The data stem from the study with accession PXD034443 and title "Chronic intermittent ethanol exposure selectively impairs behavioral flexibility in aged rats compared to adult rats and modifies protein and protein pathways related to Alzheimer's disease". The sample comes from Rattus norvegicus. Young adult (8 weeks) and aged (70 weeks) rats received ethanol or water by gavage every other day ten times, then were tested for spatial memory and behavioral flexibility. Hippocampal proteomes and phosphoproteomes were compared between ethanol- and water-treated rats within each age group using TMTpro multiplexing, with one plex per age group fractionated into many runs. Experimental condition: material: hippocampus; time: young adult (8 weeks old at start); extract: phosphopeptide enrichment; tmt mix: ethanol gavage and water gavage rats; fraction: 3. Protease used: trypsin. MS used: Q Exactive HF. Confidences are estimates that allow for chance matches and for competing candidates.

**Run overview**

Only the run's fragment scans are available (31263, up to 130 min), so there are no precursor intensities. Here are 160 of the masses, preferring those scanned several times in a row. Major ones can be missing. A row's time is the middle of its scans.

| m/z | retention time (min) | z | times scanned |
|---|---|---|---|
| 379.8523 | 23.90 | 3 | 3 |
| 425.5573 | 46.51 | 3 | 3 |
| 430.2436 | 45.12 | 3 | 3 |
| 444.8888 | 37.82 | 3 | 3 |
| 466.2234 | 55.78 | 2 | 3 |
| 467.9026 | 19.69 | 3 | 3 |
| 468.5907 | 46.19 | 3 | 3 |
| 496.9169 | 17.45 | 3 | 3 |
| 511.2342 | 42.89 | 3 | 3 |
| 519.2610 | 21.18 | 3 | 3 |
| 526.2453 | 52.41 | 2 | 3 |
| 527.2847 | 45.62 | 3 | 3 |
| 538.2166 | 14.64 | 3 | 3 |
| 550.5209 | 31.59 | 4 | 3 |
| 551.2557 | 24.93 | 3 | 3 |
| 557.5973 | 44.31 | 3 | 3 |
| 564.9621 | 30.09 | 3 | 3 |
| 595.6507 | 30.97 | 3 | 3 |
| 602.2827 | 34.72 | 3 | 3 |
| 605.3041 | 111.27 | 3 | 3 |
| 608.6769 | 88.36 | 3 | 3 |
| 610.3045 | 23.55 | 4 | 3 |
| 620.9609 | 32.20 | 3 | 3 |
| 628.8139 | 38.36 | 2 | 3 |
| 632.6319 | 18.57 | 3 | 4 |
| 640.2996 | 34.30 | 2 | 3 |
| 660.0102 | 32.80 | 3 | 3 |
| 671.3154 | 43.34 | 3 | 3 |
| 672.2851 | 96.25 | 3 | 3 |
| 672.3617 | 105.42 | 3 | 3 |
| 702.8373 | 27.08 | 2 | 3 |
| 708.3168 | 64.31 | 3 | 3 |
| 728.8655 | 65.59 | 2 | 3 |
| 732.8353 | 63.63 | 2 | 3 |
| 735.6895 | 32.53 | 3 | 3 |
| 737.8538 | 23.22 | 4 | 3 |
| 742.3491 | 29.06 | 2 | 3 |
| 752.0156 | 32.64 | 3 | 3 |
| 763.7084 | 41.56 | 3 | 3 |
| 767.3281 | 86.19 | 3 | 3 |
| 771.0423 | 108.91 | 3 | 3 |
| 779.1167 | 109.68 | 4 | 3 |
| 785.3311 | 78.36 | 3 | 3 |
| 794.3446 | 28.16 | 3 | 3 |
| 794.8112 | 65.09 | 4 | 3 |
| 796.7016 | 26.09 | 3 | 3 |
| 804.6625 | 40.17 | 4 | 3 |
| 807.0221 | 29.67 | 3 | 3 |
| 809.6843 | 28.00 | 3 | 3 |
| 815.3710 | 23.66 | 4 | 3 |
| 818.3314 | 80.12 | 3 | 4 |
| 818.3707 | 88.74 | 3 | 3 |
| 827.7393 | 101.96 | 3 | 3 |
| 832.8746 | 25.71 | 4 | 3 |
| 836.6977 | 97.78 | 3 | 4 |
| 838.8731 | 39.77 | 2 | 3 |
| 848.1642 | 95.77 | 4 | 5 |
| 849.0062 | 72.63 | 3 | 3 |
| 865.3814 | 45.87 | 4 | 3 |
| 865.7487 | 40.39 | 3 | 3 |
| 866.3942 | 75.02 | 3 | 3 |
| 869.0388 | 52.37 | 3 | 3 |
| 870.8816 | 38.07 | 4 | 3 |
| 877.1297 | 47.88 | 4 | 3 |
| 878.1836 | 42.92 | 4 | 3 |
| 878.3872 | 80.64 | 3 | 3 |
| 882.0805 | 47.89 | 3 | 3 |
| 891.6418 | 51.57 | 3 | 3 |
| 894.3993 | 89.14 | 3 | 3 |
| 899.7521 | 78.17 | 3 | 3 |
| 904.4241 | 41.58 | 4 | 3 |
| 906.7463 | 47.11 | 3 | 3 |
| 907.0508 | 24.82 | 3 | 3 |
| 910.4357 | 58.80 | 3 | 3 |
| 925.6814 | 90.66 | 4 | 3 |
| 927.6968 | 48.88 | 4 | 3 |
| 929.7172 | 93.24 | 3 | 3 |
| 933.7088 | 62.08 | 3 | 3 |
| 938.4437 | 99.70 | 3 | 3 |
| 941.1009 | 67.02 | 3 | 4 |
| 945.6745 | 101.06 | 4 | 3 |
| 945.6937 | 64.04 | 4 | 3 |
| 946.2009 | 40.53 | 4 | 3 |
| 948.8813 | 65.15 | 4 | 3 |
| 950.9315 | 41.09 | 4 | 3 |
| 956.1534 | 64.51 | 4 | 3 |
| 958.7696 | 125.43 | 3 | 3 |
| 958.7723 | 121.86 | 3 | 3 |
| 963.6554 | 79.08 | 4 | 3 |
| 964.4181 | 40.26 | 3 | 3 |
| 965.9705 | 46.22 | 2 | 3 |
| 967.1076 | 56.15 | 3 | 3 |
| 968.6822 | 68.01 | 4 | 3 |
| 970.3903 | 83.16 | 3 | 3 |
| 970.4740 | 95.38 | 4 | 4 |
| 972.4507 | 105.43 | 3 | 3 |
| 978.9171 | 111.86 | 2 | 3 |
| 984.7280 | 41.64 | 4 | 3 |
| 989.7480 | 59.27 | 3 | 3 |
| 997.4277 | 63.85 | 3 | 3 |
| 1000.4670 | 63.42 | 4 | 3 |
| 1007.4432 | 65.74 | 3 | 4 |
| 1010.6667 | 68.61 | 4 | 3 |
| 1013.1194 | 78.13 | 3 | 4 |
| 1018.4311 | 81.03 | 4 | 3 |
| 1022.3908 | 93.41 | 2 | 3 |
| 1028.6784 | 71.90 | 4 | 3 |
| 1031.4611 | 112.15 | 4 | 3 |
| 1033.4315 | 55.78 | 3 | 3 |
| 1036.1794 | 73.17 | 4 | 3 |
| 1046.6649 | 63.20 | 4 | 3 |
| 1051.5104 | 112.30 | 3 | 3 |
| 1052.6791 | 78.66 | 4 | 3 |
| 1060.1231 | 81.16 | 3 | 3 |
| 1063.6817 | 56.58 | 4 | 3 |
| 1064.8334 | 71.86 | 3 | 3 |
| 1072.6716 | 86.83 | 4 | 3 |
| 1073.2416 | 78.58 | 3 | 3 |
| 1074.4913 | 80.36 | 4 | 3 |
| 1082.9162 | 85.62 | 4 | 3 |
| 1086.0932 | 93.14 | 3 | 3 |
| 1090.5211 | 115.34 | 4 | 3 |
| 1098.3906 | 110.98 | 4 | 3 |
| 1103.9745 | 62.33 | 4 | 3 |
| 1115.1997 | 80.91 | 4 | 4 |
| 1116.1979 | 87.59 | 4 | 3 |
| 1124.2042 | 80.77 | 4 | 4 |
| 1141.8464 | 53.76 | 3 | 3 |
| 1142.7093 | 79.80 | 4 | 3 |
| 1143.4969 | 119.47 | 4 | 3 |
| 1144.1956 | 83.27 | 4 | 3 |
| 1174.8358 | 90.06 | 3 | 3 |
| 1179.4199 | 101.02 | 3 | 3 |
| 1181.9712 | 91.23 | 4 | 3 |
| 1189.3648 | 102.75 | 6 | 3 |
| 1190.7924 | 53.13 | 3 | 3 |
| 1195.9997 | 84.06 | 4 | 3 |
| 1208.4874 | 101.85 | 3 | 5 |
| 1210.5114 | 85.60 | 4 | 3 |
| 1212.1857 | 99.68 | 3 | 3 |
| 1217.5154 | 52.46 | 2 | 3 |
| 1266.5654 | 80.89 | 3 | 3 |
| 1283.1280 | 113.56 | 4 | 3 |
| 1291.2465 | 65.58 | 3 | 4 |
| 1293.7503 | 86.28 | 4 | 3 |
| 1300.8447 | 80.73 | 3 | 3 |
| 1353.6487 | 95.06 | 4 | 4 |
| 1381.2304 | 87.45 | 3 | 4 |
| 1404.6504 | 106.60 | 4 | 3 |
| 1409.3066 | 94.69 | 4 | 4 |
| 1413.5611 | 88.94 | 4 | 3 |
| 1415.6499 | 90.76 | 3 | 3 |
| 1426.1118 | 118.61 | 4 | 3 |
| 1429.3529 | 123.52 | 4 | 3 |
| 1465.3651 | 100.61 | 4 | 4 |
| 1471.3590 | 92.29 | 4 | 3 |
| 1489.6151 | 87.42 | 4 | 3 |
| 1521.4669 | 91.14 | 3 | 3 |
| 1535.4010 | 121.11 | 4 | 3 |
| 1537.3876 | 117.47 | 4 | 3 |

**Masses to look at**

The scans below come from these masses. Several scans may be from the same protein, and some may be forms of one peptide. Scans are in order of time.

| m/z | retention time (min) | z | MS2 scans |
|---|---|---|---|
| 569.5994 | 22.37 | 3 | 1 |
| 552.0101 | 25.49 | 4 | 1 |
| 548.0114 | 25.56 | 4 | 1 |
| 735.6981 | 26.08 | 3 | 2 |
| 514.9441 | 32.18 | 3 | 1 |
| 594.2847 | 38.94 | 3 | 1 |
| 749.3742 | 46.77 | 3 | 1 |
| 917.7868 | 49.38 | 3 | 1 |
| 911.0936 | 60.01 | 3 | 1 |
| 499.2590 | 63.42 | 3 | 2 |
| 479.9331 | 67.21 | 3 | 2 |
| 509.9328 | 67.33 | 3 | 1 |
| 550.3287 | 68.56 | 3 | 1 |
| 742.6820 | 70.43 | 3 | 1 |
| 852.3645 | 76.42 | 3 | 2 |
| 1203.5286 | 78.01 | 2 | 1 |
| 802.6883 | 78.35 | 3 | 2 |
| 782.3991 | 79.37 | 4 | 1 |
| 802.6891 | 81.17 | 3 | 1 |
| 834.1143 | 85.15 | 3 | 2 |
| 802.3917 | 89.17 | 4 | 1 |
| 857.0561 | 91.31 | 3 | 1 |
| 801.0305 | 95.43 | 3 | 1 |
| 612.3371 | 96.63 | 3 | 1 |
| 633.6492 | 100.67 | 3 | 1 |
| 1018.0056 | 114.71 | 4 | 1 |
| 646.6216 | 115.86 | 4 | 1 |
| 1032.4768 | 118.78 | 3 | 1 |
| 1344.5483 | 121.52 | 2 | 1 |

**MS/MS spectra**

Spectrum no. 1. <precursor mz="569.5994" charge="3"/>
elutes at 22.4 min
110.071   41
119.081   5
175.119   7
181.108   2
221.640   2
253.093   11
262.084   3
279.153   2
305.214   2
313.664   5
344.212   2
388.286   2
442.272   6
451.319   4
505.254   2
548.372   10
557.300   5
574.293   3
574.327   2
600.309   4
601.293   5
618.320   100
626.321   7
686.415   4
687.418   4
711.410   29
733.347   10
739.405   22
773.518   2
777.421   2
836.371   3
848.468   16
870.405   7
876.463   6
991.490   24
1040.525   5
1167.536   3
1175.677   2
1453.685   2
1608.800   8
Matched peaks:
- imm. H, 110.071
- y1, 175.119
- b1²⁺, 221.640
- internal HD, 253.093
- b2²⁺, 279.153
- cleaved tag, 305.214
- b3-H3PO4²⁺, 313.664
- b1, 442.272
- b2, 557.300
- y6-H2O, 600.309
- y6-NH3, 601.293
- y6, 618.320
- b3-H3PO4, 626.321
- y7, 733.347
- b4-H3PO4, 739.405
- y8, 870.405
- b5-H3PO4, 876.463
- b6-H3PO4, 991.490
- y11-H3PO4, 1167.536
Top candidate: [+304.2071]-HDS[+79.9663]LHDPGTTSR, 99%
Protein: Ankyrin repeat and sterile alpha motif domain containing 1A (Anks1a, A0A8I6AJG9)

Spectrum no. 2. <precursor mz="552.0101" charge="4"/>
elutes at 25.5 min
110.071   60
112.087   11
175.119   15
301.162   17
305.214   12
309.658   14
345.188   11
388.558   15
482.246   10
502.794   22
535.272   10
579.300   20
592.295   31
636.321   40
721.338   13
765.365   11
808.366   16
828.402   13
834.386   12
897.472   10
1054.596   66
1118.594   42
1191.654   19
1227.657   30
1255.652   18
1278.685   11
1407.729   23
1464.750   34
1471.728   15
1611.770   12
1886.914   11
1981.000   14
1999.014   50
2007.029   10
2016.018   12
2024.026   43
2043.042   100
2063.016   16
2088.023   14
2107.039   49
Matched peaks:
- imm. H, 110.071
- imm. R-NH3, 112.087
- y1, 175.119
- cleaved tag, 305.214
- y3-H3PO4, 345.188
- y4-H3PO4, 482.246
- y5-H3PO4, 579.300
- y6-H3PO4, 636.321
- y7-H3PO4, 765.365
- y15-H3PO4²⁺, 828.402
- b7-CH4SO, 1054.596
- b7, 1118.594
- b8-CH4SO, 1191.654
- a8, 1227.657
- b8, 1255.652
- b9-CH4SO, 1278.685
- b10-CH4SO, 1407.729
- b11-CH4SO, 1464.750
- b10, 1471.728
Top candidate: [+304.2071]-M[+15.9949]AVRPQDHSEGPHTS[+79.9663]R, 80%; else [+304.2071]-M[+15.9949]AVRPQDHSEGPHT[+79.9663]SR, 20%
The peaks do not settle the modification site.
Protein: Receptor-type tyrosine-protein phosphatase N2 (Ptprn2, Q63475)

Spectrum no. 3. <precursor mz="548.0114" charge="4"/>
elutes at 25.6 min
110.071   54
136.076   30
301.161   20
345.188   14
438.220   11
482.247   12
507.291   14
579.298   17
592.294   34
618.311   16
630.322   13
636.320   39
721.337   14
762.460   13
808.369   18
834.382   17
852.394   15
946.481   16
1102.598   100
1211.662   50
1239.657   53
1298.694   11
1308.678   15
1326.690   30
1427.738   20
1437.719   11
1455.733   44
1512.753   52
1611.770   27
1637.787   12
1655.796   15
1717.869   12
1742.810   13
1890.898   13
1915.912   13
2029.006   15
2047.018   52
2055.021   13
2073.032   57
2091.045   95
Matched peaks:
- imm. H, 110.071
- y3-H3PO4, 345.188
- y4-H3PO4, 482.247
- b2, 507.291
- y5-H3PO4, 579.298
- y6-H3PO4, 636.320
- b4, 762.460
- y8-H3PO4, 852.394
- b7, 1102.598
- a8, 1211.662
- b8, 1239.657
- a9, 1298.694
- b9-H2O, 1308.678
- b9, 1326.690
- a10, 1427.738
- b10-H2O, 1437.719
- b10, 1455.733
- b11, 1512.753
- y15-H3PO4, 1655.796
Top candidate: [+304.2071]-MAVRPQDHSEGPHTS[+79.9663]R, 80%; else [+304.2071]-MAVRPQDHSEGPHT[+79.9663]SR, 20%
The peaks do not settle the modification site.
Protein: Receptor-type tyrosine-protein phosphatase N2 (Ptprn2, Q63475)

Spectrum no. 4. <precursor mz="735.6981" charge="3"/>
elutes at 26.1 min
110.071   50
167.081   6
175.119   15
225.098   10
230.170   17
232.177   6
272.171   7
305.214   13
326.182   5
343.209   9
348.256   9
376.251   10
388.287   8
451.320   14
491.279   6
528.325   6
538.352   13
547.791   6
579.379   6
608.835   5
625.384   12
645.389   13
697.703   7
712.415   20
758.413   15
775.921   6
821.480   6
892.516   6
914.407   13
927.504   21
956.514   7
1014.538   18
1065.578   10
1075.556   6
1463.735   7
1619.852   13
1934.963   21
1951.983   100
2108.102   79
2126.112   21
Matched peaks:
- imm. H, 110.071
- cleaved tag, 305.214
- a1, 348.256
- b1, 376.251
- y1, 451.320
- y2, 538.352
- y3, 625.384
- b4-H3PO4, 645.389
- y4, 712.415
- y6, 927.504
- b7-H3PO4, 956.514
- y7, 1014.538
Top candidate: [+304.2071]-ASLS[+79.9663]HSSHSSQSSSK[+304.2071], 55%; else [+304.2071]-ASLSHS[+79.9663]SHSSQSSSK[+304.2071], 20%; else [+304.2071]-AS[+79.9663]LSHSSHSSQSSSK[+304.2071], 15%; else [+304.2071]-ASLSHSS[+79.9663]HSSQSSSK[+304.2071], 5%
The peaks do not settle the modification site.
Protein: Calcium-activated potassium channel subunit alpha-1 (Kcnma1, Q62976)

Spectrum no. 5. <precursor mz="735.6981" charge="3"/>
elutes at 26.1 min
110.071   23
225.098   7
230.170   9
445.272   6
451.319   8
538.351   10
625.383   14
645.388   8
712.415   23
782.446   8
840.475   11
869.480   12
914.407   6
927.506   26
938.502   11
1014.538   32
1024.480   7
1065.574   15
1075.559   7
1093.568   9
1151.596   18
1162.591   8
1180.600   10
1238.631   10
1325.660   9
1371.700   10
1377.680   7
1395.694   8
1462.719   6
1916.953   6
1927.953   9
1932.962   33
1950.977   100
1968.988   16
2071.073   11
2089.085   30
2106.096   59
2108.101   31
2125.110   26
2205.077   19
Matched peaks:
- imm. H, 110.071
- b2-H3PO4, 445.272
- y1, 451.319
- y2, 538.351
- y3, 625.383
- b4-H3PO4, 645.388
- y4, 712.415
- b5-H3PO4, 782.446
- y5, 840.475
- b6-H3PO4, 869.480
- y6, 927.506
- y7, 1014.538
- b8-H3PO4, 1093.568
- y8, 1151.596
- b9-H3PO4, 1180.600
- y9, 1238.631
- y10, 1325.660
- b11-H3PO4, 1395.694
- y11, 1462.719
- precursor, 2205.077
Top candidate: [+304.2071]-AS[+79.9663]LSHSSHSSQSSSK[+304.2071], 70%; else [+304.2071]-ASLS[+79.9663]HSSHSSQSSSK[+304.2071], 30%
The peaks do not settle the modification site.
Protein: Calcium-activated potassium channel subunit alpha-1 (Kcnma1, Q62976)

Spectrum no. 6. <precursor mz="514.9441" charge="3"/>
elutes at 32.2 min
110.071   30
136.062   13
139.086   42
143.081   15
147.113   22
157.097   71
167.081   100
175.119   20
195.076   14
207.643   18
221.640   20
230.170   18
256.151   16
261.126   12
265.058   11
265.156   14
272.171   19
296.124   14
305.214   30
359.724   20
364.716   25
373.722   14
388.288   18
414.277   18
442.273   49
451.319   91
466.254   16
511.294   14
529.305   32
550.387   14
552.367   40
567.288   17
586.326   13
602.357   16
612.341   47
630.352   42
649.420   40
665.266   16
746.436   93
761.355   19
Matched peaks:
- imm. H, 110.071
- b1²⁺, 221.640
- b2-H2O²⁺, 256.151
- internal PS[+79.9663], 265.058
- b2²⁺, 265.156
- cleaved tag, 305.214
- y4-H3PO4²⁺, 359.724
- a1, 414.277
- b1, 442.273
- y1, 451.319
- b2-H2O, 511.294
- b2, 529.305
- y2, 552.367
- a3, 602.357
- b3-H2O, 612.341
- b3, 630.352
- y3, 649.420
Top candidate: [+304.2071]-HSTPS[+79.9663]PTK[+304.2071], 98%
Protein: E3 SUMO-protein ligase RanBP2 (Ranbp2, A0A8I5YC36)

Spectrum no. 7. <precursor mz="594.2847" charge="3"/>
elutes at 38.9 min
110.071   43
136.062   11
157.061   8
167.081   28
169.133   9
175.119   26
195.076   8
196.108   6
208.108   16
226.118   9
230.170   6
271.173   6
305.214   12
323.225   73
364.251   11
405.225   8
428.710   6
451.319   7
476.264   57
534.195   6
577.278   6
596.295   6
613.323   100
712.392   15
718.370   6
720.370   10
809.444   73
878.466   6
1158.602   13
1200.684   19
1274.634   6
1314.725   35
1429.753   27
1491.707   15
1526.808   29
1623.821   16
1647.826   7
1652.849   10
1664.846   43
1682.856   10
Matched peaks:
- imm. H, 110.071
- y1, 175.119
- y2-NH3, 271.173
- cleaved tag, 305.214
- a1, 364.251
- y7²⁺, 405.225
- y4, 476.264
- y5-NH3, 596.295
- y5, 613.323
- y6, 712.392
- y7, 809.444
- y8-H3PO4, 878.466
Top candidate: [+304.2071]-SSPDNS[+79.9663]PVHGMLR, 55%; else [+304.2071]-SS[+79.9663]PDNSPVHGMLR, 40%; else [+304.2071]-S[+79.9663]SPDNSPVHGMLR, 5%
The peaks do not settle the modification site.
Protein: Calcium-activated potassium channel subunit alpha-1 (Kcnma1, Q62976)

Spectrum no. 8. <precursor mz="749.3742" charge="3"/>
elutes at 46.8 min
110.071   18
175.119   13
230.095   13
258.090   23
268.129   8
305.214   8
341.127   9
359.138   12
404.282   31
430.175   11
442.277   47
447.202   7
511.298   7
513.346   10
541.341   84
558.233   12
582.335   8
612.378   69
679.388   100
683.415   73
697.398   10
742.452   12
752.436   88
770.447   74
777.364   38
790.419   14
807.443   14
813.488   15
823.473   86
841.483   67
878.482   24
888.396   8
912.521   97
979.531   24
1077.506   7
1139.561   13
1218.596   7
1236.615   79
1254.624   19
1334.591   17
Matched peaks:
- imm. H, 110.071
- y1, 175.119
- internal PC[+57.0215]-CO, 230.095
- internal PC[+57.0215], 258.090
- cleaved tag, 305.214
- internal PC[+57.0215]T-H2O, 341.127
- internal PC[+57.0215]T, 359.138
- b1, 404.282
- internal APC[+57.0215]T, 430.175
- y4, 442.277
- y5-H3PO4, 511.298
- a2, 513.346
- b2, 541.341
- internal PC[+57.0215]TAQ, 558.233
- y6-H3PO4, 582.335
- b3, 612.378
- y7-H3PO4, 679.388
- b4, 683.415
- a5, 742.452
- b5-H2O, 752.436
- b5, 770.447
- y7, 777.364
- y8-H3PO4, 807.443
- a6, 813.488
- b6-H2O, 823.473
- b6, 841.483
- y9-H3PO4, 878.482
- y8-NH3, 888.396
- b7, 912.521
- y10-H3PO4, 979.531
- y10, 1077.506
- y11-H3PO4, 1139.561
- y12-H3PO4, 1236.615
- y12, 1334.591
Top candidate: [+304.2071]-VHAASAAPC[+57.0215]TAQPAS[+79.9663]PVAR, 99%
Protein: SH2 domain containing 3C (Predicted) (Sh2d3c, A6JU82)

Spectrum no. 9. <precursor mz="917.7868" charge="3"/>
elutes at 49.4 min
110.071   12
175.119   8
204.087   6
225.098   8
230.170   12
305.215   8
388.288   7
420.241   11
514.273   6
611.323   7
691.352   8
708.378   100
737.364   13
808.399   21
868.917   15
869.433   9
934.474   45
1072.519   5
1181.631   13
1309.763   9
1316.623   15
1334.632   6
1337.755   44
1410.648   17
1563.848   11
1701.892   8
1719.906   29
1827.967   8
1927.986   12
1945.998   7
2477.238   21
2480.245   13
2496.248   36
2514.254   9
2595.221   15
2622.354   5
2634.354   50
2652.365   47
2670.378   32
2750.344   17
Matched peaks:
- y1, 175.119
- cleaved tag, 305.215
- b1, 420.241
- y5, 514.273
- y6, 611.323
- y7-NH3, 691.352
- y7, 708.378
- b4, 737.364
- b5, 808.399
- y9, 934.474
- y17²⁺, 1072.519
- a7, 1309.763
- y13-H3PO4, 1316.623
- b7, 1337.755
- b9, 1563.848
- b11-H3PO4, 1719.906
- b13-H3PO4, 1945.998
Top candidate: [+304.2071]-DSTEAPK[+304.2071]PESS[+79.9663]PEPPPGQGR, 85%; else [+304.2071]-DSTEAPK[+304.2071]PES[+79.9663]SPEPPPGQGR, 15%
The peaks do not settle the modification site.
Protein: Integrator complex subunit 1 (Ints1, F1M8D7)

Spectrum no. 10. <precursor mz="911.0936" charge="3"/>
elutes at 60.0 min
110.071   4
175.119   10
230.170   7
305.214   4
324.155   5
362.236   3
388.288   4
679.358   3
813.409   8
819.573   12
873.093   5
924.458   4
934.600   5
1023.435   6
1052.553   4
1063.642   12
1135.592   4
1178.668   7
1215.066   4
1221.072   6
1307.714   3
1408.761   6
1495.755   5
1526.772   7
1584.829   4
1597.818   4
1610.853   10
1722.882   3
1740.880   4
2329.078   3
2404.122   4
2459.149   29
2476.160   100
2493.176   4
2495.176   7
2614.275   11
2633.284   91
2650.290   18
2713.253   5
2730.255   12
Matched peaks:
- y1, 175.119
- cleaved tag, 305.214
- b1, 362.236
- b4, 679.358
- y4, 819.573
- y5, 934.600
- b7-H3PO4, 1023.435
- y6, 1063.642
- y7, 1178.668
- y8, 1307.714
- y9, 1408.761
- y11, 1610.853
Top candidate: [+304.2071]-GSTES[+79.9663]C[+57.0215]N[+0.9840]TTTEDEDLK[+304.2071]VR, 90%
Protein: Calcium/calmodulin-dependent protein kinase type II subunit gamma (Camk2g, P11730)

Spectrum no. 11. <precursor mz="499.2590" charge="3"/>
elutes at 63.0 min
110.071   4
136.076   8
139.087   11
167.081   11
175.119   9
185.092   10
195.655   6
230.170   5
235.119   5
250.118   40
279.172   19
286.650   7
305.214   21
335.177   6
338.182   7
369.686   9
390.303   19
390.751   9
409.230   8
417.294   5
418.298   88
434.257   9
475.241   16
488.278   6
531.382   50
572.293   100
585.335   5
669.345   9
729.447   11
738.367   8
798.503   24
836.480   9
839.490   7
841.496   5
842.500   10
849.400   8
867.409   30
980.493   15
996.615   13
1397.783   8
Matched peaks:
- imm. H, 110.071
- imm. Y, 136.076
- internal PH, 235.119
- y4²⁺, 286.650
- cleaved tag, 305.214
- y5²⁺, 335.177
- y2, 338.182
- y6-H3PO4²⁺, 369.686
- a1, 390.303
- b1, 418.298
- y3, 475.241
- b2, 531.382
- y4, 572.293
- y5, 669.345
- b4-H3PO4, 729.447
- y6-H3PO4, 738.367
- y7-H3PO4, 867.409
- y8-H3PO4, 980.493
Top candidate: [+304.2071]-IIES[+79.9663]PPHRY, 99%
Protein: Calsyntenin-3 (Clstn3, Q8R553)

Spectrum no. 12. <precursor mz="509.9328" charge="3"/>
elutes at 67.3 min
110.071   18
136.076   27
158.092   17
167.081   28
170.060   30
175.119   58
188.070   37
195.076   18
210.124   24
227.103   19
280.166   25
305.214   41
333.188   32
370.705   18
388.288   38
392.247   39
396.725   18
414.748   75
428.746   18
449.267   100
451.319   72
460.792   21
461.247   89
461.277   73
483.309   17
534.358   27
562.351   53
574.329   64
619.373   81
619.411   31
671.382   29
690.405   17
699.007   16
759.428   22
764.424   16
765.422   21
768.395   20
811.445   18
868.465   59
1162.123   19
Matched peaks:
- y1-NH3, 158.092
- y1, 175.119
- cleaved tag, 305.214
- y3, 333.188
- y7-H3PO4²⁺, 370.705
- b1, 392.247
- b2, 449.267
- y4, 461.247
- a3, 534.358
- b3, 562.351
- y5, 574.329
- b4, 619.373
- y6, 671.382
- b5, 690.405
- b6-H3PO4, 759.428
- y8-H3PO4, 811.445
- y9-H3PO4, 868.465
Top candidate: [+304.2071]-SGLGAS[+79.9663]PLQSAR, 99%
Protein: AMP deaminase 2 (Ampd2, Q02356)

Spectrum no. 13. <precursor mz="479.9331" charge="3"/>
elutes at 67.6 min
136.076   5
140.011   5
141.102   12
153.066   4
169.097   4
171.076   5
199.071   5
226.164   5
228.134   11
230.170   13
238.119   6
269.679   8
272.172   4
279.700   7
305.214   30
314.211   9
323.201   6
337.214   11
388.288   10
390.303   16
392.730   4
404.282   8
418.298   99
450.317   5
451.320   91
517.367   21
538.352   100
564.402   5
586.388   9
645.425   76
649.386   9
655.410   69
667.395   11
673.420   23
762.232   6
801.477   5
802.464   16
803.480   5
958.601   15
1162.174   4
Matched peaks:
- y1²⁺, 226.164
- y2²⁺, 269.679
- cleaved tag, 305.214
- a1, 390.303
- b1, 418.298
- y1, 451.320
- b2, 517.367
- y2, 538.352
- b3-H3PO4, 586.388
- y3-H2O, 649.386
- y3, 667.395
- b4-H3PO4, 673.420
- b5-H3PO4, 802.464
Top candidate: [+304.2071]-LVS[+79.9663]SESK[+304.2071], 65%; else [+304.2071]-LVSS[+79.9663]ESK[+304.2071], 30%
The peaks do not settle the modification site.
Protein: Wolframin ER transmembrane glycoprotein (Wfs1, E9PT53)

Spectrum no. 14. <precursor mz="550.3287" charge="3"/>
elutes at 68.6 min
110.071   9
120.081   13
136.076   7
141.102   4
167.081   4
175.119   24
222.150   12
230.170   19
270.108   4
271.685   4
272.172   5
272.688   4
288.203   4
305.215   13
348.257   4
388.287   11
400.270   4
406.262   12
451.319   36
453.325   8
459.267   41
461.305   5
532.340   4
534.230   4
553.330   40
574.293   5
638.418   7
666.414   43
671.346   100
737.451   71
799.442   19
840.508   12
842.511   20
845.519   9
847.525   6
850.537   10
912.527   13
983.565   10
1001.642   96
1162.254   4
Matched peaks: -
Top candidate: not identified

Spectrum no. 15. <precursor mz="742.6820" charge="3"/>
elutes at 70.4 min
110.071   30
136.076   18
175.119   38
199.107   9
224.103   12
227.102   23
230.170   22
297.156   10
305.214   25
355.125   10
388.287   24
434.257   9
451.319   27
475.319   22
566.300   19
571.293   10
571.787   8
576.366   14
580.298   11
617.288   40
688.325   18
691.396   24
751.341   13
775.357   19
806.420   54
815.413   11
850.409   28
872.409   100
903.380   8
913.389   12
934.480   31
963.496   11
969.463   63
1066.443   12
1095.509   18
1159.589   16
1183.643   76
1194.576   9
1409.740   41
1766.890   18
Matched peaks:
- y1, 175.119
- internal PT, 199.107
- cleaved tag, 305.214
- b2, 475.319
- b3, 576.366
- y5, 617.288
- y6, 688.325
- b4, 691.396
- y7, 775.357
- b5, 806.420
- y8, 872.409
- b6, 934.480
- y9, 969.463
- y11-H3PO4, 1095.509
- b9-H3PO4, 1159.589
- y12-H3PO4, 1194.576
Top candidate: [+304.2071]-GLTDDQVS[+79.9663]GPPSAPTEDR, 99%
Protein: RCG52996, isoform CRA_a (Tfg, Q6AYR1)

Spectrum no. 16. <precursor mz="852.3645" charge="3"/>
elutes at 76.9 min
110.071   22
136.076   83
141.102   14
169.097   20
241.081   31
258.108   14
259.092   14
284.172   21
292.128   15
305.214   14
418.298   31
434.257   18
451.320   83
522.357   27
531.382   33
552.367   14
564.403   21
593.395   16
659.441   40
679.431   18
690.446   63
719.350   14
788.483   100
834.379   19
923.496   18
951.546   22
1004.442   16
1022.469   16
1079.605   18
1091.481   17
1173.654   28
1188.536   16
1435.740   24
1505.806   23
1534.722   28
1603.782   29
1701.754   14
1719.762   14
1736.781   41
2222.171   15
Matched peaks:
- cleaved tag, 305.214
- y1, 451.320
- y2, 564.403
- y3, 679.431
- y5, 923.496
- b7-H3PO4, 1022.469
Top candidate: [+304.2071]-GSTES[+79.9663]C[+57.0215]NTT[+79.9663]TEDEDLK[+304.2071], 15%; else [+304.2071]-GSTES[+79.9663]C[+57.0215]NTTT[+79.9663]EDEDLK[+304.2071], 10%; else [+304.2071]-GS[+79.9663]TESC[+57.0215]NTT[+79.9663]TEDEDLK[+304.2071], 10%; else [+304.2071]-GSTES[+79.9663]C[+57.0215]NT[+79.9663]TTEDEDLK[+304.2071], 10%
The peaks do not settle the modification site.
Protein: Calcium/calmodulin-dependent protein kinase type II subunit gamma (Camk2g, P11730), if the peptide is right

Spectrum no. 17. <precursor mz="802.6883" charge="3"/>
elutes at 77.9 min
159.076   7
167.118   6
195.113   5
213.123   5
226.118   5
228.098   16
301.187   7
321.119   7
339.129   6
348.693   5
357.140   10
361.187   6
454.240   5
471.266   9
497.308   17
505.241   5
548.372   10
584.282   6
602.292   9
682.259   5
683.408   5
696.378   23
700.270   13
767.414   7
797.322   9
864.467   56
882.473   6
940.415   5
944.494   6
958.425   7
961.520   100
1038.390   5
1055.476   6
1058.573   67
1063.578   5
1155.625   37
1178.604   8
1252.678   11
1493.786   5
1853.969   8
Matched peaks:
- internal PP-CO, 167.118
- internal PP, 195.113
- internal PQ, 226.118
- y6²⁺, 348.693
- b4-H3PO4, 357.140
- y4-NH3, 454.240
- y4, 471.266
- y6, 696.378
- y7, 767.414
- y8, 864.467
- y9-NH3, 944.494
- y9, 961.520
- y10, 1058.573
- y11, 1155.625
- y12, 1252.678
- y15, 1493.786
- y19-H3PO4, 1853.969
Top candidate: [+42.0106]-SSGT[+79.9663]PPPS[+79.9663]PSGPPPPPAPQPQAR, 55%; else [+42.0106]-S[+79.9663]SGTPPPS[+79.9663]PSGPPPPPAPQPQAR, 20%; else [+42.0106]-SS[+79.9663]GTPPPS[+79.9663]PSGPPPPPAPQPQAR, 10%
The peaks do not settle the modification site.
Protein: Wolframin ER transmembrane glycoprotein (Wfs1, E9PT53)

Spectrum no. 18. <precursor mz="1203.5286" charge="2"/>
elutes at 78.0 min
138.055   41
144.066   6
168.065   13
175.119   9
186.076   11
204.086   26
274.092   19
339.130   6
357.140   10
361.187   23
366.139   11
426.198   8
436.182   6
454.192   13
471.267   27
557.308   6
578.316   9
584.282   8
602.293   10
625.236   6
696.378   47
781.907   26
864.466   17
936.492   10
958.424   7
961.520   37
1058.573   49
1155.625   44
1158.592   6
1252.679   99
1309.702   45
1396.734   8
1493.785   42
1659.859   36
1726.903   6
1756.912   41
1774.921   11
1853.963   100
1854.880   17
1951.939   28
Matched peaks:
- y1, 175.119
- b4-H3PO4, 357.140
- b5-H3PO4, 454.192
- y4, 471.267
- internal PPPPPA, 557.308
- y11²⁺, 578.316
- y6, 696.378
- y16-H3PO4²⁺, 781.907
- y8, 864.466
- y9, 961.520
- y10, 1058.573
- y11, 1155.625
- y12, 1252.679
- y13, 1309.702
- y14, 1396.734
- y15, 1493.785
- y17-H3PO4, 1659.859
- y18-H3PO4, 1756.912
- y19-H3PO4, 1853.963
- y18, 1854.880
- y19, 1951.939
Top candidate: [+42.0106]-SSGT[+79.9663]PPPS[+79.9663]PSGPPPPPAPQPQAR, 45%; else [+42.0106]-S[+79.9663]SGTPPPS[+79.9663]PSGPPPPPAPQPQAR, 30%; else [+42.0106]-SS[+79.9663]GTPPPS[+79.9663]PSGPPPPPAPQPQAR, 25%
The peaks do not settle the modification site.
Protein: Wolframin ER transmembrane glycoprotein (Wfs1, E9PT53)

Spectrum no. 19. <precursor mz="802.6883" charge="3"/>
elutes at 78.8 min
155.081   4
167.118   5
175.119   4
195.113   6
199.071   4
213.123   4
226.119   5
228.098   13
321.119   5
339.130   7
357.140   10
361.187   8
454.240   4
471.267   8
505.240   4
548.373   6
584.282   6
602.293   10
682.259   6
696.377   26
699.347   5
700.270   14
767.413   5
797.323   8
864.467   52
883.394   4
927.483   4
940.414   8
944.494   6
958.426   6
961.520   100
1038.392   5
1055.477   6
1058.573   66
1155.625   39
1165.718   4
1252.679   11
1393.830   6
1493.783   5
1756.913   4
Matched peaks:
- internal GP, 155.081
- internal PP-CO, 167.118
- y1, 175.119
- internal PP, 195.113
- b2-H2O, 199.071
- internal PQ, 226.119
- b4-H3PO4, 357.140
- y4-NH3, 454.240
- y4, 471.267
- y6, 696.377
- y7, 767.413
- y8, 864.467
- y19-H3PO4²⁺, 927.483
- y9-NH3, 944.494
- y9, 961.520
- y10, 1058.573
- y11, 1155.625
- y12, 1252.679
- y15, 1493.783
- y18-H3PO4, 1756.913
Top candidate: [+42.0106]-SSGT[+79.9663]PPPS[+79.9663]PSGPPPPPAPQPQAR, 50%; else [+42.0106]-S[+79.9663]SGTPPPS[+79.9663]PSGPPPPPAPQPQAR, 25%; else [+42.0106]-SS[+79.9663]GTPPPS[+79.9663]PSGPPPPPAPQPQAR, 15%
The peaks do not settle the modification site.
Protein: Wolframin ER transmembrane glycoprotein (Wfs1, E9PT53)

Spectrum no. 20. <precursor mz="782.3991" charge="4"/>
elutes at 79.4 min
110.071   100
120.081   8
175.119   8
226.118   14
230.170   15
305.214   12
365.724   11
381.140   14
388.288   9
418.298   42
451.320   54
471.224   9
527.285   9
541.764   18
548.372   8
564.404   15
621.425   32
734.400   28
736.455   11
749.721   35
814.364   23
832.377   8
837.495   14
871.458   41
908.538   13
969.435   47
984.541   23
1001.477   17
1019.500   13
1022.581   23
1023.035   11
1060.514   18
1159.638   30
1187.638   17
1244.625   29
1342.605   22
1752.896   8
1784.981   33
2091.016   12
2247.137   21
Matched peaks:
- imm. H, 110.071
- internal PQ, 226.118
- cleaved tag, 305.214
- y1, 451.320
- internal LMEP, 471.224
- internal PQTTV, 527.285
- b7²⁺, 541.764
- y2, 564.404
- y3, 621.425
- b5-H3PO4, 734.400
- y4, 736.455
- b5-H2O, 814.364
- b5, 832.377
- y5, 837.495
- b6-H3PO4, 871.458
- y6, 908.538
- b6, 969.435
- b7-H3PO4, 984.541
- y7, 1022.581
- y16²⁺, 1023.035
- y8, 1159.638
- b9-H3PO4, 1244.625
- b9, 1342.605
- y14, 1784.981
Top candidate: [+304.2071]-SSS[+79.9663]SVHLMEPQTTVVHNATDGIK[+304.2071], 45%; else [+304.2071]-SS[+79.9663]SSVHLMEPQTTVVHNATDGIK[+304.2071], 35%; else [+304.2071]-S[+79.9663]SSSVHLMEPQTTVVHNATDGIK[+304.2071], 15%; else [+304.2071]-SSSS[+79.9663]VHLMEPQTTVVHNATDGIK[+304.2071], 5%
The peaks do not settle the modification site.
Protein: Calcium/calmodulin-dependent protein kinase type II subunit gamma (Camk2g, P11730)

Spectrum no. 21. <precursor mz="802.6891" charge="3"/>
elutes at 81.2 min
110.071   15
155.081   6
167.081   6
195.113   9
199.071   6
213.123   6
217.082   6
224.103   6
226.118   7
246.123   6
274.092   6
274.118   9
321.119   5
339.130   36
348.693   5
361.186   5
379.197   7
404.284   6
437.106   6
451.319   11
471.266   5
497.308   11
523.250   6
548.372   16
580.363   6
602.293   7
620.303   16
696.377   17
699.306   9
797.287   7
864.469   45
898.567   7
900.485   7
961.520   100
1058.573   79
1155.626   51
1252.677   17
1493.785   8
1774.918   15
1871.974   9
Matched peaks:
- internal GP, 155.081
- internal PP, 195.113
- b2-H3PO4, 199.071
- internal PQ, 226.118
- y6²⁺, 348.693
- internal PPPS, 379.197
- b4-H3PO4, 437.106
- y4, 471.266
- internal PPSPSG, 523.250
- y6, 696.377
- y8, 864.469
- y9, 961.520
- y10, 1058.573
- y11, 1155.626
- y12, 1252.677
- y15, 1493.785
- y18, 1774.918
- y19, 1871.974
Top candidate: [+42.0106]-S[+79.9663]SGT[+79.9663]PPPSPSGPPPPPAPQPQAR, 35%; else [+42.0106]-SSGT[+79.9663]PPPS[+79.9663]PSGPPPPPAPQPQAR, 30%; else [+42.0106]-SS[+79.9663]GT[+79.9663]PPPSPSGPPPPPAPQPQAR, 20%
The peaks do not settle the modification site.
Protein: Wolframin ER transmembrane glycoprotein (Wfs1, E9PT53)

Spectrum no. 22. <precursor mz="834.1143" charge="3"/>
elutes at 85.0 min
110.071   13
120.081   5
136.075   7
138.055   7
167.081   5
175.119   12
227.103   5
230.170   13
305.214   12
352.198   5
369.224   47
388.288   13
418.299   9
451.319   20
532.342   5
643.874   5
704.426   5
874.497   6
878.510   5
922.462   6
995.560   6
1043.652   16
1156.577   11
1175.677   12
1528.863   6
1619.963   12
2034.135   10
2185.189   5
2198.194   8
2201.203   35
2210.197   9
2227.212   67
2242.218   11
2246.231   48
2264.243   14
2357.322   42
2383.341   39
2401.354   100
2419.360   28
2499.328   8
Matched peaks:
- y1, 175.119
- cleaved tag, 305.214
- y3-NH3, 352.198
- y3, 369.224
- b1, 418.299
- b2, 532.342
- y8²⁺, 643.874
- b4, 704.426
- b6-H3PO4, 874.497
- y6, 1043.652
- y10, 1528.863
- b13-H3PO4, 2034.135
Top candidate: [+304.2071]-LNATTS[+79.9663]LEQDK[+304.2071]IEPPR, 60%; else [+304.2071]-LNATT[+79.9663]SLEQDK[+304.2071]IEPPR, 35%
The peaks do not settle the modification site.
Protein: Wolframin ER transmembrane glycoprotein (Wfs1, E9PT53)

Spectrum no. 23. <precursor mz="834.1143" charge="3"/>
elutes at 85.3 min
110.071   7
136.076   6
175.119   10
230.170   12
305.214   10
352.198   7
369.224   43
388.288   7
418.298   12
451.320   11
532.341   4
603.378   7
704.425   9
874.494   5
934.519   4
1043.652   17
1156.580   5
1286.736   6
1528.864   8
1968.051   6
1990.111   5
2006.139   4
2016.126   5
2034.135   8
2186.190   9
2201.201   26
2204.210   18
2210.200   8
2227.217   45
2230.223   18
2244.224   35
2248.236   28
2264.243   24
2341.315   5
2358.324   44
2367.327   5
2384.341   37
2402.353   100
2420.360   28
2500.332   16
Matched peaks:
- y1, 175.119
- cleaved tag, 305.214
- y3-NH3, 352.198
- y3, 369.224
- b1, 418.298
- b2, 532.341
- b3, 603.378
- b4, 704.425
- b6-H3PO4, 874.494
- y6, 1043.652
- y8, 1286.736
- y10, 1528.864
- b13-H3PO4, 2034.135
- precursor, 2500.332
Top candidate: [+304.2071]-LNATTS[+79.9663]LEQDK[+304.2071]IEPPR, 60%; else [+304.2071]-LNATT[+79.9663]SLEQDK[+304.2071]IEPPR, 35%
The peaks do not settle the modification site.
Protein: Wolframin ER transmembrane glycoprotein (Wfs1, E9PT53)

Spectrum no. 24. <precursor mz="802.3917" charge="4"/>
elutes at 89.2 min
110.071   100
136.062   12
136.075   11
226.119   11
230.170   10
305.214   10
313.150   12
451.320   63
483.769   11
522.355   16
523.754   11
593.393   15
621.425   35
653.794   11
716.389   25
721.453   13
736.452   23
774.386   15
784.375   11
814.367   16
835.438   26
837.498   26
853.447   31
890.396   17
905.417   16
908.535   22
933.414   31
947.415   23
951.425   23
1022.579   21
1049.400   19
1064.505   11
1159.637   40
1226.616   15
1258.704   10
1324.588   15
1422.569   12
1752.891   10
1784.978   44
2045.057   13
Matched peaks:
- imm. H, 110.071
- internal PQ, 226.119
- cleaved tag, 305.214
- y1, 451.320
- y3, 621.425
- y4, 736.452
- b5-H3PO4, 814.367
- y5, 837.498
- y6, 908.535
- b6-H3PO4, 951.425
- y7, 1022.579
- b6, 1049.400
- b7-H3PO4, 1064.505
- y8, 1159.637
- y9, 1258.704
- b9-H3PO4, 1324.588
- b9, 1422.569
- y14, 1784.978
- y16, 2045.057
Top candidate: [+304.2071]-S[+79.9663]SSS[+79.9663]VHLMEPQTTVVHNATDGIK[+304.2071], 20%; else [+304.2071]-SS[+79.9663]SS[+79.9663]VHLMEPQTTVVHNATDGIK[+304.2071], 20%; else [+304.2071]-SSS[+79.9663]S[+79.9663]VHLMEPQTTVVHNATDGIK[+304.2071], 15%; else [+304.2071]-S[+79.9663]S[+79.9663]SSVHLMEPQTTVVHNATDGIK[+304.2071], 15%
The peaks do not settle the modification site.
Protein: Calcium/calmodulin-dependent protein kinase type II subunit gamma (Camk2g, P11730), if the peptide is right

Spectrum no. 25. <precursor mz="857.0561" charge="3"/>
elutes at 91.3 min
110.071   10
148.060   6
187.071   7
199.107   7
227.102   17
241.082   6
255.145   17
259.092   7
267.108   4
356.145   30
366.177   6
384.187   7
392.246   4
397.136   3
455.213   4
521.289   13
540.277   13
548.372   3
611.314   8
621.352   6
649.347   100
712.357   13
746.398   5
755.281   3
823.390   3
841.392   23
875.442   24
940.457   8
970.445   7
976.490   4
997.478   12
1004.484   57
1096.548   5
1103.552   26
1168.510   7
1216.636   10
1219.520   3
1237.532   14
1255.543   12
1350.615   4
Matched peaks:
- imm. H, 110.071
- internal PE-CO, 199.107
- internal PE, 227.102
- internal EE-H2O, 241.082
- y2, 255.145
- internal EE, 259.092
- internal EH, 267.108
- internal PEE, 356.145
- y3-H2O, 366.177
- y3, 384.187
- b1, 392.246
- internal PEEV, 455.213
- b2, 521.289
- y5, 540.277
- y6, 611.314
- a3, 621.352
- b3, 649.347
- y7, 712.357
- b4, 746.398
- y8-H2O, 823.390
- b5, 875.442
- y9, 970.445
- a6, 976.490
- b6, 1004.484
- b7, 1103.552
- y11-H3PO4, 1168.510
- b8, 1216.636
- y12-H3PO4, 1255.543
Top candidate: [+304.2071]-SEQPEEVLSS[+79.9663]EEETAGVEHV, 80%; else [+304.2071]-SEQPEEVLS[+79.9663]SEEETAGVEHV, 20%
The peaks do not settle the modification site.
Protein: Receptor-type tyrosine-protein phosphatase N2 (Ptprn2, Q63475)

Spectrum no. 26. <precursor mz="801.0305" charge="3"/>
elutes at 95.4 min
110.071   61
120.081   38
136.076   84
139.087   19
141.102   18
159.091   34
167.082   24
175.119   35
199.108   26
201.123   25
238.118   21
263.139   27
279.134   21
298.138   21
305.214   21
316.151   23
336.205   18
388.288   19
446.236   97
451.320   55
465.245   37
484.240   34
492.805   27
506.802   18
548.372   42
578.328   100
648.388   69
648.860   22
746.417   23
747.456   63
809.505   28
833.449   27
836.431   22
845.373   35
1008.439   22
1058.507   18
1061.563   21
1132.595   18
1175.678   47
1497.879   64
Matched peaks:
- imm. Y, 136.076
- y1, 175.119
- internal SLD-H2O, 298.138
- cleaved tag, 305.214
- internal SLD, 316.151
- y4, 446.236
- b1, 465.245
- internal PASLD, 484.240
- b2, 578.328
- b4, 746.417
- b5, 833.449
- y8-H3PO4, 845.373
- y9-H3PO4, 1008.439
- b7, 1061.563
- b8, 1132.595
Top candidate: [+304.2071]-C[+57.0215]IPASLDAYYSS[+79.9663]QDPSSR, 55%; else [+304.2071]-C[+57.0215]IPASLDAYYS[+79.9663]SQDPSSR, 40%
The peaks do not settle the modification site.
Protein: Neuronal vesicle trafficking-associated protein 2 (Nsg2, Q3KR51)

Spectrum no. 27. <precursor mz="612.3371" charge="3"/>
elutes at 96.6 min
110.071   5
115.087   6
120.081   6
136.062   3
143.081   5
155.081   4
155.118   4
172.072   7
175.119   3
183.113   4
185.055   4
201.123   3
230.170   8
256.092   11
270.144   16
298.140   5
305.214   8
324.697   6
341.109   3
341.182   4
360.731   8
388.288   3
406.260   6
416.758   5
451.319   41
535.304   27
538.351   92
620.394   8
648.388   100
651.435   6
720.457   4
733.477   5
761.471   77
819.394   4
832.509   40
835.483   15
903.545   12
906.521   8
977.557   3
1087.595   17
Matched peaks: -
Top candidate: no peptide assigned

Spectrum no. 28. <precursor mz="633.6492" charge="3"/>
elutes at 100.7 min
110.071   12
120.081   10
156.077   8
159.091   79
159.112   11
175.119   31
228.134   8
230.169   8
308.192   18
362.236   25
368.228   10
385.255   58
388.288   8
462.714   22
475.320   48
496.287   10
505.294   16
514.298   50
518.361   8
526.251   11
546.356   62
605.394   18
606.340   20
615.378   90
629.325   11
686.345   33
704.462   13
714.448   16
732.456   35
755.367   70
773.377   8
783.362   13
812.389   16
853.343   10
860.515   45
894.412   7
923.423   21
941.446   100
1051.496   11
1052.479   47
Matched peaks:
- imm. W, 159.091
- y1, 175.119
- internal VQ, 228.134
- b1, 362.236
- y3-NH3, 368.228
- y3, 385.255
- b2, 475.320
- y4-H2O, 496.287
- y4, 514.298
- a3, 518.361
- b3, 546.356
- b4-H2O, 615.378
- y5, 629.325
- y6, 686.345
- a5, 704.462
- b5-H2O, 714.448
- b5, 732.456
- y7-H3PO4, 755.367
- y7, 853.343
- b6, 860.515
- y8-H3PO4, 941.446
Top candidate: [+304.2071]-GLASVQWS[+79.9663]GDEPLR, 99%
Protein: LisH domain-containing protein ARMC9 (Armc9, A1A5P5)

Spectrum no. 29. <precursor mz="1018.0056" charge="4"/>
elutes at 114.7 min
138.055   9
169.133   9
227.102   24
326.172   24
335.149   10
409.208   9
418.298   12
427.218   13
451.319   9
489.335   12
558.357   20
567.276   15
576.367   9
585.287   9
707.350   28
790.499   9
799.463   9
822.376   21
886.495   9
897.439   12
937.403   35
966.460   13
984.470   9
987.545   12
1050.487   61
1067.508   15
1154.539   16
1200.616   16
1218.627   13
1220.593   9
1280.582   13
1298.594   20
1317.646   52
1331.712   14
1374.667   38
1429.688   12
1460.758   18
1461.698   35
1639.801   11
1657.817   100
Matched peaks:
- internal PE, 227.102
- internal PEV, 326.172
- y2, 335.149
- b1, 418.298
- internal PEVT, 427.218
- b2, 489.335
- b3-H3PO4, 558.357
- internal PEVTSA, 585.287
- y6, 707.350
- b6-H3PO4, 799.463
- y7, 822.376
- b7-H3PO4, 886.495
- b6, 897.439
- y8, 937.403
- b7-H2O, 966.460
- b7, 984.470
- b8-H3PO4, 987.545
- y9, 1050.487
- b8-H2O, 1067.508
- b9-H2O, 1154.539
- b11-H3PO4, 1218.627
- y11, 1220.593
- b11-H2O, 1298.594
- y12, 1317.646
- b12-H3PO4, 1331.712
- y13, 1374.667
- b12, 1429.688
- b13-H3PO4, 1460.758
- y14, 1461.698
- b14-H2O, 1639.801
Top candidate: [+304.2071]-LAS[+79.9663]PSGSTSSGLEVVAPEVTSAPVSGPGILDDSATIC[+57.0215]R, 50%; else [+304.2071]-LASPS[+79.9663]GSTSSGLEVVAPEVTSAPVSGPGILDDSATIC[+57.0215]R, 50%
The peaks do not settle the modification site.
Protein: Transcription intermediary factor 1-beta (Trim28, O08629)

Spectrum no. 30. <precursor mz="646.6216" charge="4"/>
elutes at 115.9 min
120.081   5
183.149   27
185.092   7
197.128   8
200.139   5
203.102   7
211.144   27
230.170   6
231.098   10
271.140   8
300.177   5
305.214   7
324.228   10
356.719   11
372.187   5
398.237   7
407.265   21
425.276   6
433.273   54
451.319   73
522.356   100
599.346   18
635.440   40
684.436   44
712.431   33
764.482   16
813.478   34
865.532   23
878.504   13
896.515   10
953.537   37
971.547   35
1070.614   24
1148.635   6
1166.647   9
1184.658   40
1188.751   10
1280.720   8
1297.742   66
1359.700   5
Matched peaks:
- internal IP-CO, 183.149
- internal TT-H2O, 185.092
- internal TT, 203.102
- internal IP, 211.144
- internal TE, 231.098
- internal GVN, 271.140
- cleaved tag, 305.214
- internal IPI, 324.228
- internal TGVN, 372.187
- internal PIIT, 425.276
- b1, 433.273
- y1, 451.319
- y2, 522.356
- b3-H3PO4, 599.346
- y3, 635.440
- b4-H3PO4, 712.431
- y4, 764.482
- b5-H3PO4, 813.478
- y5, 865.532
- b7-H3PO4, 971.547
- b8-H3PO4, 1070.614
- b9-H3PO4, 1184.658
- y8, 1188.751
- b10-H3PO4, 1297.742
Top candidate: [+304.2071]-QPS[+79.9663]ITTGVNIPIITELAK[+304.2071], 99%
Protein: Calcium-activated potassium channel subunit alpha-1 (Kcnma1, Q62976)

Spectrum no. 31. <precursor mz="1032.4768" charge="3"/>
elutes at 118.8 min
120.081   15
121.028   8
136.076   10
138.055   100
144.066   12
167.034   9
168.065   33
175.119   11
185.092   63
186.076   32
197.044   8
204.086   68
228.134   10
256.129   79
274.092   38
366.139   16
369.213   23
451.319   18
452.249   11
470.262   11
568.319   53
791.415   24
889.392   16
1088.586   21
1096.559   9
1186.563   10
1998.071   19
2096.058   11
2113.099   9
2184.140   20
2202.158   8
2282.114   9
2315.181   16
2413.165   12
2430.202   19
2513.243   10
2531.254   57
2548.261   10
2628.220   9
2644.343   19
Matched peaks:
- y1, 175.119
- b2, 185.092
- a3, 228.134
- b3, 256.129
- b4, 369.213
- b5-H2O, 452.249
- b5, 470.262
- y6, 568.319
- y9-H3PO4, 791.415
- y9, 889.392
- y12-H3PO4, 1088.586
- y12, 1186.563
- y20-H3PO4, 2096.058
- y22-H3PO4, 2282.114
- y23-H3PO4, 2413.165
Top candidate: [+42.0106]-AAALTDMADLEELSRLS[+79.9663]PLSPGS[+79.9663]PGPAAR, 75%; else [+42.0106]-AAALTDMADLEELS[+79.9663]RLSPLSPGS[+79.9663]PGPAAR, 10%
The peaks do not settle the modification site.
Protein: AE binding protein 2 (Aebp2, A0A8I6A054)

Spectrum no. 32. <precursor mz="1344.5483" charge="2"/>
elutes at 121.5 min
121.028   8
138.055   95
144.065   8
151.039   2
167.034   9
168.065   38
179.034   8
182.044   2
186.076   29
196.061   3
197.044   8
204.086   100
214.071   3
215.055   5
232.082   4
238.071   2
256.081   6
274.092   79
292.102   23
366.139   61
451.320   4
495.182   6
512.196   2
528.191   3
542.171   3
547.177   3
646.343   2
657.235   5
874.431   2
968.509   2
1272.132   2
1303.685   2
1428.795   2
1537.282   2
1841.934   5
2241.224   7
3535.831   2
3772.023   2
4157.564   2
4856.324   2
Matched peaks: -
Top candidate: not identified

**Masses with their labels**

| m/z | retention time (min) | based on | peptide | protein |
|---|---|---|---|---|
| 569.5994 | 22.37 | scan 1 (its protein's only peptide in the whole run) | [+304.2071]-HDS[+79.9663]LHDPGTTSR | Anks1a (rests on one peptide) |
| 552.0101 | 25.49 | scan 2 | [+304.2071]-M[+15.9949]AVRPQDHSEGPHTS[+79.9663]R (site uncertain) | Ptprn2 |
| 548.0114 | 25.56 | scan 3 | [+304.2071]-MAVRPQDHSEGPHTS[+79.9663]R (site uncertain) | Ptprn2 |
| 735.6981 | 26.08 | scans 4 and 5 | [+304.2071]-AS[+79.9663]LSHSSHSSQSSSK[+304.2071] (site uncertain) | Kcnma1 |
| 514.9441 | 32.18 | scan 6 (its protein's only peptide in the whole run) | [+304.2071]-HSTPS[+79.9663]PTK[+304.2071] | Ranbp2 (rests on one peptide) |
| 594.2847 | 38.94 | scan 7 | [+304.2071]-SSPDNS[+79.9663]PVHGMLR (site uncertain) | Kcnma1 |
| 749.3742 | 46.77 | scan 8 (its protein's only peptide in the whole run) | [+304.2071]-VHAASAAPC[+57.0215]TAQPAS[+79.9663]PVAR | Sh2d3c (rests on one peptide) |
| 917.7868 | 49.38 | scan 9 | [+304.2071]-DSTEAPK[+304.2071]PESS[+79.9663]PEPPPGQGR (site uncertain) | Ints1 |
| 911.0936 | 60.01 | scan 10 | [+304.2071]-GSTES[+79.9663]C[+57.0215]N[+0.9840]TTTEDEDLK[+304.2071]VR | Camk2g |
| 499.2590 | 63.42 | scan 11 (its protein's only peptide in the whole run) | [+304.2071]-IIES[+79.9663]PPHRY | Clstn3 (rests on one peptide) |
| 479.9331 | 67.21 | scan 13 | [+304.2071]-LVS[+79.9663]SESK[+304.2071] (site uncertain) | Wfs1 |
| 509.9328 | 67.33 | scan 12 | [+304.2071]-SGLGAS[+79.9663]PLQSAR | Ampd2 |
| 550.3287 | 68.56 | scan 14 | unknown | - |
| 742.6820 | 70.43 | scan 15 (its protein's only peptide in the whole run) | [+304.2071]-GLTDDQVS[+79.9663]GPPSAPTEDR | Tfg (rests on one peptide) |
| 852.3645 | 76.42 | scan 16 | [+304.2071]-GSTES[+79.9663]C[+57.0215]NTT[+79.9663]TEDEDLK[+304.2071] (only a guess) | Camk2g, if the peptide is right |
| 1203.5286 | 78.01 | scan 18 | [+42.0106]-SSGT[+79.9663]PPPS[+79.9663]PSGPPPPPAPQPQAR (site uncertain) | Wfs1 |
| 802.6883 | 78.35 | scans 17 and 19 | [+42.0106]-SSGT[+79.9663]PPPS[+79.9663]PSGPPPPPAPQPQAR (site uncertain) | Wfs1 |
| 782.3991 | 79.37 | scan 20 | [+304.2071]-SSS[+79.9663]SVHLMEPQTTVVHNATDGIK[+304.2071] (site uncertain) | Camk2g |
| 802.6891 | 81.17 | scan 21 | [+42.0106]-S[+79.9663]SGT[+79.9663]PPPSPSGPPPPPAPQPQAR (site uncertain) | Wfs1 |
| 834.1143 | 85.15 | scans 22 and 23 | [+304.2071]-LNATTS[+79.9663]LEQDK[+304.2071]IEPPR (site uncertain) | Wfs1 |
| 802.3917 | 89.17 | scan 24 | [+304.2071]-S[+79.9663]SSS[+79.9663]VHLMEPQTTVVHNATDGIK[+304.2071] (only a guess) | Camk2g, if the peptide is right |
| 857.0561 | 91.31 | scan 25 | [+304.2071]-SEQPEEVLSS[+79.9663]EEETAGVEHV (site uncertain) | Ptprn2 |
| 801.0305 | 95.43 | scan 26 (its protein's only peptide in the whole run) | [+304.2071]-C[+57.0215]IPASLDAYYSS[+79.9663]QDPSSR (site uncertain) | Nsg2 (rests on one peptide) |
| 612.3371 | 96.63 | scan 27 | unknown | - |
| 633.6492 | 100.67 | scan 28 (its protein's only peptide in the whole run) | [+304.2071]-GLASVQWS[+79.9663]GDEPLR | Armc9 (rests on one peptide) |
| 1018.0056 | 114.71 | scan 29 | [+304.2071]-LAS[+79.9663]PSGSTSSGLEVVAPEVTSAPVSGPGILDDSATIC[+57.0215]R (site uncertain) | Trim28 |
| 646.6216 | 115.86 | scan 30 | [+304.2071]-QPS[+79.9663]ITTGVNIPIITELAK[+304.2071] | Kcnma1 |
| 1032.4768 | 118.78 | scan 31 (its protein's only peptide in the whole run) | [+42.0106]-AAALTDMADLEELSRLS[+79.9663]PLSPGS[+79.9663]PGPAAR (site uncertain) | Aebp2 (rests on one peptide) |
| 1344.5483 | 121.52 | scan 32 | unknown | - |

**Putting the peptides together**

- Scans 2, 3 and 25: 2 peptides of Receptor-type tyrosine-protein phosphatase N2 (Ptprn2, Q63475). These scans cover residues 416-435 and 663-678 of its 1004 residues.
- Scans 4, 5, 7 and 30: 3 peptides of Calcium-activated potassium channel subunit alpha-1 (Kcnma1, Q62976). These scans cover residues 924-954 and 1161-1175 of its 1209 residues.
- Scans 10 and 20: 2 peptides of Calcium/calmodulin-dependent protein kinase type II subunit gamma (Camk2g, P11730). These scans cover residues 355-395 of its 527 residues. Scans 16 and 24 may belong here too.
- Scans 13, 17, 18, 19, 21, 22 and 23: 3 peptides of Wolframin ER transmembrane glycoprotein (Wfs1, E9PT53). These scans cover residues 55-77, 80-95 and 287-293 of its 943 residues.